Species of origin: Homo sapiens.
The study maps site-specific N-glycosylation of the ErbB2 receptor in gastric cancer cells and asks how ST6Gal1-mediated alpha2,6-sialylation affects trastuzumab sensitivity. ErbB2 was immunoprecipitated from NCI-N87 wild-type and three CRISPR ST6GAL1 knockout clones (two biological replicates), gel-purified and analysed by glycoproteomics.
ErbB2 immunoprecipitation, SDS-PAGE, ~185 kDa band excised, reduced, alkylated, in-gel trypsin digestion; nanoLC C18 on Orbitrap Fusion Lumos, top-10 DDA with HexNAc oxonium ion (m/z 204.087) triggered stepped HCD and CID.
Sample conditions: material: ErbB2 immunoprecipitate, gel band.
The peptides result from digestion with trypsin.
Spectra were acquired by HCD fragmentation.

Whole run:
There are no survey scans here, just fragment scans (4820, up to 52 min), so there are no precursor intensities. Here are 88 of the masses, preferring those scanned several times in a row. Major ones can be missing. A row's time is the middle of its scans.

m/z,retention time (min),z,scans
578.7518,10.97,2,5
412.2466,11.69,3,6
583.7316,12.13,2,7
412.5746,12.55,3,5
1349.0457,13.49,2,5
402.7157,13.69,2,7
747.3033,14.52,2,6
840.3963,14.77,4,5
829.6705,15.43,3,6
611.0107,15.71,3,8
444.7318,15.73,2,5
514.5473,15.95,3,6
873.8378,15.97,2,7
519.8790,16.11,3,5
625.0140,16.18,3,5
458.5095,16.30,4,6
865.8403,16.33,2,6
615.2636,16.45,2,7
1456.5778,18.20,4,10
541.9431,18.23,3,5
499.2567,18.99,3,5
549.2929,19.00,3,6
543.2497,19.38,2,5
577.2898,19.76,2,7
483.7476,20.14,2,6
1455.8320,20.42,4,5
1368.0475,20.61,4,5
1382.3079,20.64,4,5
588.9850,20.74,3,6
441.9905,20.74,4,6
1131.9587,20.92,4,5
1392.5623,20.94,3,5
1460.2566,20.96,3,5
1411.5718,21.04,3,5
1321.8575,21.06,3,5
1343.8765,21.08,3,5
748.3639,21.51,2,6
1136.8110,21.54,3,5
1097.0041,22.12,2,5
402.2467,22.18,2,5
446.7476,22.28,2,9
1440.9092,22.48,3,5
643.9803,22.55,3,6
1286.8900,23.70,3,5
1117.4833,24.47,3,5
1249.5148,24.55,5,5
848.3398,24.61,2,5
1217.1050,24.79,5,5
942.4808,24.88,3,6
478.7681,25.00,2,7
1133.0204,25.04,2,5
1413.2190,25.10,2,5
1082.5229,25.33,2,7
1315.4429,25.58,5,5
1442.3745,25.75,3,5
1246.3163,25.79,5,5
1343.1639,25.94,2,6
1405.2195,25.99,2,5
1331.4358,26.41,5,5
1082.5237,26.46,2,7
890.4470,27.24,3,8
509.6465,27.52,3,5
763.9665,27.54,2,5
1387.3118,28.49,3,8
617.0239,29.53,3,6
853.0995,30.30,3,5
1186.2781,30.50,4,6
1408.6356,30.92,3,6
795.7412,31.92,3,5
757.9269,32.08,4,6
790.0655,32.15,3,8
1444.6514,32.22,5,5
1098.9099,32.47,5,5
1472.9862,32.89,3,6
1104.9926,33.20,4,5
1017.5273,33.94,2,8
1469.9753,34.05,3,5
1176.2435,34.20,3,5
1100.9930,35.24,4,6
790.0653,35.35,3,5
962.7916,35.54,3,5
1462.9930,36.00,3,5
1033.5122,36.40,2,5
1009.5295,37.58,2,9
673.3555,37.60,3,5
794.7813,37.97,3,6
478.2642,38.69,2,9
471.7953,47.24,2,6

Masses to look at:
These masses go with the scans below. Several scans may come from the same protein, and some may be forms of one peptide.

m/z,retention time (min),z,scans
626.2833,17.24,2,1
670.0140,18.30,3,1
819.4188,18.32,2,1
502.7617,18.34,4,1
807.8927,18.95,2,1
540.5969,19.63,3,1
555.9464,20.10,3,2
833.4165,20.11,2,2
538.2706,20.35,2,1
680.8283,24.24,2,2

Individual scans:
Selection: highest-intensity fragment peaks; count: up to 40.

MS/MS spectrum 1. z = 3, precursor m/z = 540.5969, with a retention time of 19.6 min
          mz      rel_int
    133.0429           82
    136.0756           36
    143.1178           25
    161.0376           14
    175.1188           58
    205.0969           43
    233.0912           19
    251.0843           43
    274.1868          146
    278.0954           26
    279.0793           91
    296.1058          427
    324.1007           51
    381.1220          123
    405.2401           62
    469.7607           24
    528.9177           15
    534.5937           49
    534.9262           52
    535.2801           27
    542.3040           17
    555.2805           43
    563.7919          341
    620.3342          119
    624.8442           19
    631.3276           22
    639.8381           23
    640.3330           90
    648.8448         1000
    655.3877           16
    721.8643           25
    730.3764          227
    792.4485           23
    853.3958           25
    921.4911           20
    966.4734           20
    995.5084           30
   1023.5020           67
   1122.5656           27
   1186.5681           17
Labelled peaks:
m/z 175.1188: y(1)+
m/z 274.1868: y(2)+
m/z 405.2401: y(6)++
m/z 469.7607: y(7)++
m/z 535.2801: y(8)++
m/z 563.7919: y(9)++
m/z 620.3342: y(10)++
m/z 648.8448: y(11)++
m/z 730.3764: y(12)++
m/z 324.1007: b(2)+
m/z 381.1220: b(3)+
m/z 542.3040: y(4)-NH3+
m/z 655.3877: y(5)-NH3+
m/z 792.4485: y(6)-NH3+
m/z 921.4911: y(7)-NH3+
m/z 555.2805: y(9)-NH3++
m/z 639.8381: y(11)-H2O++
m/z 640.3330: y(11)-NH3++
m/z 721.8643: y(12)-NH3++
m/z 133.0429: a(1)+
m/z 296.1058: a(2)+
m/z 534.5937: precursor-H2O+++
m/z 534.9262: precursor-NH3+++
m/z 136.0756: immonium Y
Proposed peptide: C(cam)YGLGMEHLREVR - 99%
From: Receptor tyrosine-protein kinase erbB-2 (ERBB2, P04626)

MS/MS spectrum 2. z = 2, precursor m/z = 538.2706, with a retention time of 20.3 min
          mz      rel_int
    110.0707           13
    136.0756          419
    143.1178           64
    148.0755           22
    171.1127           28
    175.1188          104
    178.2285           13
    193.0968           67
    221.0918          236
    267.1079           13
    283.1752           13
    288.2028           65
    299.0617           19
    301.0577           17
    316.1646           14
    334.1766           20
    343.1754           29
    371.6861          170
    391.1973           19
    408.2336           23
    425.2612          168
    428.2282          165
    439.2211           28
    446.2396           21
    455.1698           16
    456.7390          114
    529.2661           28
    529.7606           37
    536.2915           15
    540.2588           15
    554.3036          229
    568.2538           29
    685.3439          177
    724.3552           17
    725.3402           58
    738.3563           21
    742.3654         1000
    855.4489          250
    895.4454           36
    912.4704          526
Labelled peaks:
m/z 175.1188: y(1)+
m/z 288.2028: y(2)+
m/z 425.2612: y(3)+
m/z 554.3036: y(4)+
m/z 685.3439: y(5)+
m/z 343.1754: y(5)++
m/z 742.3654: y(6)+
m/z 371.6861: y(6)++
m/z 855.4489: y(7)+
m/z 428.2282: y(7)++
m/z 912.4704: y(8)+
m/z 456.7390: y(8)++
m/z 221.0918: b(2)+
m/z 334.1766: b(3)+
m/z 391.1973: b(4)+
m/z 408.2336: y(3)-NH3+
m/z 536.2915: y(4)-H2O+
m/z 724.3552: y(6)-H2O+
m/z 725.3402: y(6)-NH3+
m/z 895.4454: y(8)-NH3+
m/z 316.1646: b(3)-H2O+
m/z 193.0968: a(2)+
m/z 529.2661: precursor-H2O++
m/z 529.7606: precursor-NH3++
m/z 143.1178: int GL-CO
m/z 171.1127: int GL
m/z 267.1079: int EH
m/z 455.1698: int GMEH
m/z 110.0707: immonium H
m/z 136.0756: immonium Y
Proposed peptide: YGLGMEHLR - 99%
From: Receptor tyrosine-protein kinase erbB-2 (ERBB2, P04626)

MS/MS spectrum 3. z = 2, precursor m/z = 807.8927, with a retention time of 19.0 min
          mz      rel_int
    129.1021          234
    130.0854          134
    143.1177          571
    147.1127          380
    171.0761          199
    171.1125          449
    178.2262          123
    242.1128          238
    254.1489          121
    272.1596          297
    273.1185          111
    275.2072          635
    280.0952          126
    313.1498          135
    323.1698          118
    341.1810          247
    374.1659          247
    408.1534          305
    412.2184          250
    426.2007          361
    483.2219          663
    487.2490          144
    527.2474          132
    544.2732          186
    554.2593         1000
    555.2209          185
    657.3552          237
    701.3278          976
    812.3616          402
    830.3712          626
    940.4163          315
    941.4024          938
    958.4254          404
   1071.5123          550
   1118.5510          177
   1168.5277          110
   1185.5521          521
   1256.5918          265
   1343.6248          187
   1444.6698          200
Labelled peaks:
m/z 147.1127: y(1)+
m/z 275.2072: y(2)+
m/z 426.2007: y(3)+
m/z 483.2219: y(4)+
m/z 554.2593: y(5)+
m/z 701.3278: y(6)+
m/z 830.3712: y(7)+
m/z 958.4254: y(8)+
m/z 1071.5123: y(9)+
m/z 1185.5521: y(10)+
m/z 1256.5918: y(11)+
m/z 1343.6248: y(12)+
m/z 1444.6698: y(13)+
m/z 171.1125: b(2)+
m/z 272.1596: b(3)+
m/z 544.2732: b(6)+
m/z 657.3552: b(7)+
m/z 129.1021: y(1)-H2O+
m/z 130.0854: y(1)-NH3+
m/z 812.3616: y(7)-H2O+
m/z 940.4163: y(8)-H2O+
m/z 941.4024: y(8)-NH3+
m/z 1168.5277: y(10)-NH3+
m/z 254.1489: b(3)-H2O+
m/z 341.1810: b(4)-H2O+
m/z 412.2184: b(5)-H2O+
m/z 527.2474: b(6)-NH3+
m/z 143.1177: a(2)+
m/z 273.1185: int SAN
m/z 280.0952: int C(triox)K
m/z 374.1659: int TSAN
m/z 408.1534: int AGC(triox)K
Proposed peptide: AVTSANIQEFAGC(triox)KK - 80%
From: Receptor tyrosine-protein kinase erbB-2 (ERBB2, P04626), if the peptide is right

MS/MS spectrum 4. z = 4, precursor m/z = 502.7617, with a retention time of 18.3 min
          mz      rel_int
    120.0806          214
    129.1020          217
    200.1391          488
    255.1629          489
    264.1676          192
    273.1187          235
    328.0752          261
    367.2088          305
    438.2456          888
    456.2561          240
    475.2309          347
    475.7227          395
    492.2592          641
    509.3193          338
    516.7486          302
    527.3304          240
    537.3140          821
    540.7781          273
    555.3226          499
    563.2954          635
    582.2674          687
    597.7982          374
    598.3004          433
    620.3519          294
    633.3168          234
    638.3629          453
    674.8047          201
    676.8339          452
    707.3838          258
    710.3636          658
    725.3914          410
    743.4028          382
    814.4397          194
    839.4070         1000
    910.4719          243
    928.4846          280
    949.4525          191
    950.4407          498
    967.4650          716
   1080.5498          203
Labelled peaks:
m/z 492.2592: y(4)+
m/z 563.2954: y(5)+
m/z 710.3636: y(6)+
m/z 839.4070: y(7)+
m/z 967.4650: y(8)+
m/z 1080.5498: y(9)+
m/z 540.7781: y(9)++
m/z 597.7982: y(10)++
m/z 633.3168: y(11)++
m/z 676.8339: y(12)++
m/z 456.2561: b(4)+
m/z 555.3226: b(5)+
m/z 743.4028: b(7)+
m/z 814.4397: b(8)+
m/z 928.4846: b(9)+
m/z 129.1020: y(1)-H2O+
m/z 475.2309: y(4)-NH3+
m/z 949.4525: y(8)-H2O+
m/z 950.4407: y(8)-NH3+
m/z 475.7227: y(8)-NH3++
m/z 367.2088: b(3)-H2O+
m/z 438.2456: b(4)-H2O+
m/z 537.3140: b(5)-H2O+
m/z 638.3629: b(6)-H2O+
m/z 725.3914: b(7)-H2O+
m/z 910.4719: b(9)-H2O+
m/z 527.3304: a(5)+
m/z 273.1187: int SAN
m/z 120.0806: immonium F
m/z 598.3004: y(10)++ isotope
Proposed peptide: EVRAVTSANIQEFAGC(cam)KK - 99%
From: Receptor tyrosine-protein kinase erbB-2 (ERBB2, P04626)

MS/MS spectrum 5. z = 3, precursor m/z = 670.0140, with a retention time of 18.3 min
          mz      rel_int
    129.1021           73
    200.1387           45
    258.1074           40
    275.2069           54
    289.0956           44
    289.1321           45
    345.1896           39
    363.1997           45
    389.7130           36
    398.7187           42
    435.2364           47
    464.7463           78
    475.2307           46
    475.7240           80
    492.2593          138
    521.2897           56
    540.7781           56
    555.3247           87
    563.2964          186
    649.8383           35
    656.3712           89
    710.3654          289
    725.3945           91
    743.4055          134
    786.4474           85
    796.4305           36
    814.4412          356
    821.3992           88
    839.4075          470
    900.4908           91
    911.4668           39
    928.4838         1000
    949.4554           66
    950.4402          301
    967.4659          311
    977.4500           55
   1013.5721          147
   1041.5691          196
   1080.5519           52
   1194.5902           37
The same neutral mass as scan 4, in a different charge state and at about the same time. Shared peaks include that scan's b(9)+, y(4)+, y(5)+, y(6)+, y(7)+, y(8)+, y(9)+ and y(9)++.
Labelled peaks:
m/z 275.2069: y(2)+
m/z 435.2364: y(3)+
m/z 492.2593: y(4)+
m/z 563.2964: y(5)+
m/z 710.3654: y(6)+
m/z 839.4075: y(7)+
m/z 967.4659: y(8)+
m/z 1080.5519: y(9)+
m/z 540.7781: y(9)++
m/z 1194.5902: y(10)+
m/z 555.3247: b(5)+
m/z 656.3712: b(6)+
m/z 743.4055: b(7)+
m/z 814.4412: b(8)+
m/z 928.4838: b(9)+
m/z 464.7463: b(9)++
m/z 1041.5691: b(10)+
m/z 521.2897: b(10)++
m/z 649.8383: b(12)++
m/z 129.1021: y(1)-H2O+
m/z 475.2307: y(4)-NH3+
m/z 821.3992: y(7)-H2O+
m/z 949.4554: y(8)-H2O+
m/z 950.4402: y(8)-NH3+
m/z 475.7240: y(8)-NH3++
m/z 725.3945: b(7)-H2O+
m/z 363.1997: b(7)-H2O++
m/z 796.4305: b(8)-H2O+
m/z 398.7187: b(8)-H2O++
m/z 786.4474: a(8)+
m/z 900.4908: a(9)+
m/z 1013.5721: a(10)+
m/z 258.1074: int QE
m/z 289.0956: int AGC(cam)
m/z 289.1321: int C(cam)K
Proposed peptide: EVRAVTSANIQEFAGC(cam)KK - 99%
From: Receptor tyrosine-protein kinase erbB-2 (ERBB2, P04626)

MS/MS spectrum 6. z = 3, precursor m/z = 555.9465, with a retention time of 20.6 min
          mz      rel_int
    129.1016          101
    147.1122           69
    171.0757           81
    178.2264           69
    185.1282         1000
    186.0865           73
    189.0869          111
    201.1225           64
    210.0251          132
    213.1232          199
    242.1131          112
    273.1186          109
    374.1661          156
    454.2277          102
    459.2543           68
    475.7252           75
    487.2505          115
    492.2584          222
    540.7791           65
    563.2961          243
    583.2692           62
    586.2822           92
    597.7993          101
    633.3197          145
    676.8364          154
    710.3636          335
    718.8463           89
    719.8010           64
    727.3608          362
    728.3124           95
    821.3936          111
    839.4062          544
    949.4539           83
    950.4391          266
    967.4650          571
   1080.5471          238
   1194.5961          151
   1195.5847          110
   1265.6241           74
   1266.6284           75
Against scan 4, the neutral mass is about 342.20 Da lighter. Shared peaks include that scan's y(6)+, y(7)+, y(8)+, y(9)+, y(9)++, y(10)++, y(11)++ and y(12)++. Shifted by that mass: that scan's b(5)+ to 213.1232 (b(2)+ here), b(9)+ to 586.2822 (b(6)+ here).
Labelled peaks:
m/z 147.1122: y(1)+
m/z 492.2584: y(4)+
m/z 563.2961: y(5)+
m/z 710.3636: y(6)+
m/z 839.4062: y(7)+
m/z 967.4650: y(8)+
m/z 1080.5471: y(9)+
m/z 540.7791: y(9)++
m/z 1194.5961: y(10)+
m/z 597.7993: y(10)++
m/z 1265.6241: y(11)+
m/z 633.3197: y(11)++
m/z 676.8364: y(12)++
m/z 727.3608: y(13)++
m/z 213.1232: b(2)+
m/z 586.2822: b(6)+
m/z 129.1016: y(1)-H2O+
m/z 821.3936: y(7)-H2O+
m/z 949.4539: y(8)-H2O+
m/z 950.4391: y(8)-NH3+
m/z 475.7252: y(8)-NH3++
m/z 718.8463: y(13)-NH3++
m/z 454.2277: b(5)-H2O+
m/z 185.1282: a(2)+
m/z 171.0757: int TS-H2O
m/z 186.0865: int AN
m/z 189.0869: int TS
m/z 201.1225: int VT
m/z 273.1186: int SAN
m/z 374.1661: int TSAN
m/z 1266.6284: y(11)+ isotope
Proposed peptide: (ac)-AVTSANIQEFAGC(cam)KK - 80%
From: Receptor tyrosine-protein kinase erbB-2 (ERBB2, P04626), if the peptide is right

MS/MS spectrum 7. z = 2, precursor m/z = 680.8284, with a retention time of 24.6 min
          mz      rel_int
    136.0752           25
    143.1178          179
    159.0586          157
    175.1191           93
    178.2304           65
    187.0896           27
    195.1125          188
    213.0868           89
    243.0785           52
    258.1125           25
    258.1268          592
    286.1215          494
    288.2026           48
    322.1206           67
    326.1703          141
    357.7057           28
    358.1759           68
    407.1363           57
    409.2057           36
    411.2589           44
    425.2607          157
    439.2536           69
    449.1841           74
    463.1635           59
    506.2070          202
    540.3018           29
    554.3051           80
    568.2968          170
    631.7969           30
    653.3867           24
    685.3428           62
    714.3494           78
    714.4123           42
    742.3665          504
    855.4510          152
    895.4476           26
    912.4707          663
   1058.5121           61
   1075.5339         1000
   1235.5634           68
Against scan 2, the neutral mass is about 285.12 Da heavier. The peaks in common include that scan's y(1)+, y(2)+, y(3)+, y(4)+, y(5)+, y(6)+, y(7)+ and y(8)+. Moved by the same mass: that scan's b(2)+ to 506.2070 (b(4)+ here).
Labelled peaks:
m/z 175.1191: y(1)+
m/z 288.2026: y(2)+
m/z 425.2607: y(3)+
m/z 554.3051: y(4)+
m/z 685.3428: y(5)+
m/z 742.3665: y(6)+
m/z 855.4510: y(7)+
m/z 912.4707: y(8)+
m/z 1075.5339: y(9)+
m/z 1235.5634: y(10)+
m/z 286.1215: b(2)+
m/z 449.1841: b(3)+
m/z 506.2070: b(4)+
m/z 895.4476: y(8)-NH3+
m/z 1058.5121: y(9)-NH3+
m/z 258.1268: a(2)+
m/z 136.0752: immonium Y
Proposed peptide: (+26)-VC(cam)YGLGMEHLR - 85%
From: Receptor tyrosine-protein kinase erbB-2 (ERBB2, P04626)

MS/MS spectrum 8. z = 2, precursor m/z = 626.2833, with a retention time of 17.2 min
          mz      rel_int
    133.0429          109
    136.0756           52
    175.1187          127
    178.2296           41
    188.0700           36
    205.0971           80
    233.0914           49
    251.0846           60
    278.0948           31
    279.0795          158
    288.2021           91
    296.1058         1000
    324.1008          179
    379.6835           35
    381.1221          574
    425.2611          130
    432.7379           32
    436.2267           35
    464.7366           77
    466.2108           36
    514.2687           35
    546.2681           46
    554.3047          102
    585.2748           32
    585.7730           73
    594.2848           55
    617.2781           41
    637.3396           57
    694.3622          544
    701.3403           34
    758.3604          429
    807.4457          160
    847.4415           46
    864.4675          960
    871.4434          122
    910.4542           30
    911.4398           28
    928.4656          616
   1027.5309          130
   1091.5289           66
Relative to scan 2, this peptide measures about 176.03 Da heavier. Shared peaks include that scan's y(1)+, y(2)+, y(3)+ and y(4)+.
Labelled peaks:
m/z 175.1187: y(1)+
m/z 288.2021: y(2)+
m/z 425.2611: y(3)+
m/z 554.3047: y(4)+
m/z 701.3403: y(5)+
m/z 758.3604: y(6)+
m/z 379.6835: y(6)++
m/z 871.4434: y(7)+
m/z 436.2267: y(7)++
m/z 928.4656: y(8)+
m/z 464.7366: y(8)++
m/z 1091.5289: y(9)+
m/z 546.2681: y(9)++
m/z 324.1008: b(2)+
m/z 381.1221: b(3)+
m/z 637.3396: y(5)-CH4SO+
m/z 694.3622: y(6)-CH4SO+
m/z 807.4457: y(7)-CH4SO+
m/z 864.4675: y(8)-CH4SO+
m/z 910.4542: y(8)-H2O+
m/z 911.4398: y(8)-NH3+
m/z 432.7379: y(8)-CH4SO++
m/z 1027.5309: y(9)-CH4SO+
m/z 514.2687: y(9)-CH4SO++
m/z 133.0429: a(1)+
m/z 296.1058: a(2)+
m/z 594.2848: precursor-CH4SO++
m/z 617.2781: precursor-H2O++
m/z 136.0756: immonium Y
Proposed peptide: C(cam)YGLGM(ox)EHLR - 99%
From: Receptor tyrosine-protein kinase erbB-2 (ERBB2, P04626)

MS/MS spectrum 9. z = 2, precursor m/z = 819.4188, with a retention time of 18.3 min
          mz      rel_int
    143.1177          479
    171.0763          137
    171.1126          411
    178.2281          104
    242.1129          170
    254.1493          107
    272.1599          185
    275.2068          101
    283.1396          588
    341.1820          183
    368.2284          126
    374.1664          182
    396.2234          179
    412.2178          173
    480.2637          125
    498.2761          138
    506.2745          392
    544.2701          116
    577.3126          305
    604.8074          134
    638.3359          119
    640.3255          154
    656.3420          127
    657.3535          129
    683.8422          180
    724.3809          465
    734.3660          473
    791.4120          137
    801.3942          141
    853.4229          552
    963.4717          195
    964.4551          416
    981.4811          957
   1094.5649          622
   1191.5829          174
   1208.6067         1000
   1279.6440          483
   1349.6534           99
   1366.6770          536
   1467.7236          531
Labelled peaks:
m/z 275.2068: y(2)+
m/z 506.2745: y(4)+
m/z 577.3126: y(5)+
m/z 724.3809: y(6)+
m/z 853.4229: y(7)+
m/z 981.4811: y(8)+
m/z 1094.5649: y(9)+
m/z 1208.6067: y(10)+
m/z 604.8074: y(10)++
m/z 1279.6440: y(11)+
m/z 640.3255: y(11)++
m/z 1366.6770: y(12)+
m/z 683.8422: y(12)++
m/z 1467.7236: y(13)+
m/z 734.3660: y(13)++
m/z 171.1126: b(2)+
m/z 272.1599: b(3)+
m/z 544.2701: b(6)+
m/z 657.3535: b(7)+
m/z 963.4717: y(8)-H2O+
m/z 964.4551: y(8)-NH3+
m/z 1191.5829: y(10)-NH3+
m/z 1349.6534: y(12)-NH3+
m/z 254.1493: b(3)-H2O+
m/z 341.1820: b(4)-H2O+
m/z 412.2178: b(5)-H2O+
m/z 143.1177: a(2)+
m/z 374.1664: int TSAN
Proposed peptide: AVTSANIQEFAGC(pam)KK - 75%
From: Receptor tyrosine-protein kinase erbB-2 (ERBB2, P04626), if the peptide is right

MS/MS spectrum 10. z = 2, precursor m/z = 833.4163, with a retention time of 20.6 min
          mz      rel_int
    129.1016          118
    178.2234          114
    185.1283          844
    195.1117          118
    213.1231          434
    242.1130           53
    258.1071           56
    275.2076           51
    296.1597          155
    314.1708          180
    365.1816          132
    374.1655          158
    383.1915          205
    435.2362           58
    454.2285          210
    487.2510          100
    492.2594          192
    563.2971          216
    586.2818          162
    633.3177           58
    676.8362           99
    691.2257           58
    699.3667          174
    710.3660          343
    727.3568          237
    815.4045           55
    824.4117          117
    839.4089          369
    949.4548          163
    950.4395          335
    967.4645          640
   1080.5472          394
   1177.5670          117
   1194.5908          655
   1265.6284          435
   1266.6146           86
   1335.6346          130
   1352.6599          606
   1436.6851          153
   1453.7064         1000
Relative to scan 4, this peptide measures about 342.20 Da lighter. The peaks in common include scan 4's y(4)+, y(5)+, y(6)+, y(7)+, y(8)+, y(9)+, y(11)++ and y(12)++. Shifted by that mass: scan 4's b(5)+ to 213.1231 (b(2)+ here), b(9)+ to 586.2818 (b(6)+ here).
Labelled peaks:
m/z 275.2076: y(2)+
m/z 435.2362: y(3)+
m/z 492.2594: y(4)+
m/z 563.2971: y(5)+
m/z 710.3660: y(6)+
m/z 839.4089: y(7)+
m/z 967.4645: y(8)+
m/z 1080.5472: y(9)+
m/z 1194.5908: y(10)+
m/z 1265.6284: y(11)+
m/z 633.3177: y(11)++
m/z 1352.6599: y(12)+
m/z 676.8362: y(12)++
m/z 1453.7064: y(13)+
m/z 727.3568: y(13)++
m/z 213.1231: b(2)+
m/z 314.1708: b(3)+
m/z 586.2818: b(6)+
m/z 699.3667: b(7)+
m/z 129.1016: y(1)-H2O+
m/z 949.4548: y(8)-H2O+
m/z 950.4395: y(8)-NH3+
m/z 1177.5670: y(10)-NH3+
m/z 1335.6346: y(12)-NH3+
m/z 1436.6851: y(13)-NH3+
m/z 195.1117: b(2)-H2O+
m/z 296.1597: b(3)-H2O+
m/z 383.1915: b(4)-H2O+
m/z 454.2285: b(5)-H2O+
m/z 185.1283: a(2)+
m/z 824.4117: precursor-H2O++
m/z 258.1071: int QE
m/z 374.1655: int TSAN
Proposed peptide: (ac)-AVTSANIQEFAGC(cam)KK - 85%
From: Receptor tyrosine-protein kinase erbB-2 (ERBB2, P04626)

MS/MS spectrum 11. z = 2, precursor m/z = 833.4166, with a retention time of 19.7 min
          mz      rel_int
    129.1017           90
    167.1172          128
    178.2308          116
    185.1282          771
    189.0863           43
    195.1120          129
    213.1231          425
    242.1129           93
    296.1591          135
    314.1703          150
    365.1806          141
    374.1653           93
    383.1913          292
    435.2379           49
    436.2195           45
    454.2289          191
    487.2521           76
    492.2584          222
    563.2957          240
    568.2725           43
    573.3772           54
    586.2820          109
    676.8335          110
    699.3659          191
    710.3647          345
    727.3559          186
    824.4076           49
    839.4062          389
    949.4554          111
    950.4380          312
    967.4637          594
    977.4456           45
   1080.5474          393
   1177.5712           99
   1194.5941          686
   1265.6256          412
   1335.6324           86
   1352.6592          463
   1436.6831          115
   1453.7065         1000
The same precursor as scan 10. The peaks in common include scan 10's y(8)+, y(9)+, y(10)+, y(11)+, y(12)+, y(12)++, y(13)+ and y(13)++.
Labelled peaks:
m/z 435.2379: y(3)+
m/z 492.2584: y(4)+
m/z 563.2957: y(5)+
m/z 710.3647: y(6)+
m/z 839.4062: y(7)+
m/z 967.4637: y(8)+
m/z 1080.5474: y(9)+
m/z 1194.5941: y(10)+
m/z 1265.6256: y(11)+
m/z 1352.6592: y(12)+
m/z 676.8335: y(12)++
m/z 1453.7065: y(13)+
m/z 727.3559: y(13)++
m/z 213.1231: b(2)+
m/z 314.1703: b(3)+
m/z 586.2820: b(6)+
m/z 699.3659: b(7)+
m/z 129.1017: y(1)-H2O+
m/z 949.4554: y(8)-H2O+
m/z 950.4380: y(8)-NH3+
m/z 1177.5712: y(10)-NH3+
m/z 1335.6324: y(12)-NH3+
m/z 1436.6831: y(13)-NH3+
m/z 195.1120: b(2)-H2O+
m/z 296.1591: b(3)-H2O+
m/z 383.1913: b(4)-H2O+
m/z 454.2289: b(5)-H2O+
m/z 568.2725: b(6)-H2O+
m/z 185.1282: a(2)+
m/z 824.4076: precursor-H2O++
m/z 189.0863: int TS
m/z 374.1653: int TSAN
Proposed peptide: (ac)-AVTSANIQEFAGC(cam)KK - 80%
From: Receptor tyrosine-protein kinase erbB-2 (ERBB2, P04626), if the peptide is right

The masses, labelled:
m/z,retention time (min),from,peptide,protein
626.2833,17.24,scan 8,C(cam)YGLGM(ox)EHLR,ERBB2
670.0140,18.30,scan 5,EVRAVTSANIQEFAGC(cam)KK,ERBB2
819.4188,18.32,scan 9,AVTSANIQEFAGC(pam)KK (uncertain),"ERBB2, if the peptide is right"
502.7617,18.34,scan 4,EVRAVTSANIQEFAGC(cam)KK,ERBB2
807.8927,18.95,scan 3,AVTSANIQEFAGC(triox)KK (uncertain),"ERBB2, if the peptide is right"
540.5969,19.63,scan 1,C(cam)YGLGMEHLREVR,ERBB2
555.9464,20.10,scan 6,(ac)-AVTSANIQEFAGC(cam)KK (uncertain),"ERBB2, if the peptide is right"
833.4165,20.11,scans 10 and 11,(ac)-AVTSANIQEFAGC(cam)KK,ERBB2
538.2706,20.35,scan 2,YGLGMEHLR,ERBB2
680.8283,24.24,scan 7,(+26)-VC(cam)YGLGMEHLR,ERBB2

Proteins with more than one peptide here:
- Scans 1, 2, 4, 5, 7, 8 and 10: 6 peptides of Receptor tyrosine-protein kinase erbB-2 (ERBB2, P04626). These scans cover residues 341-369 of its 1255 residues. Scans 3, 6, 9 and 11 may belong here too.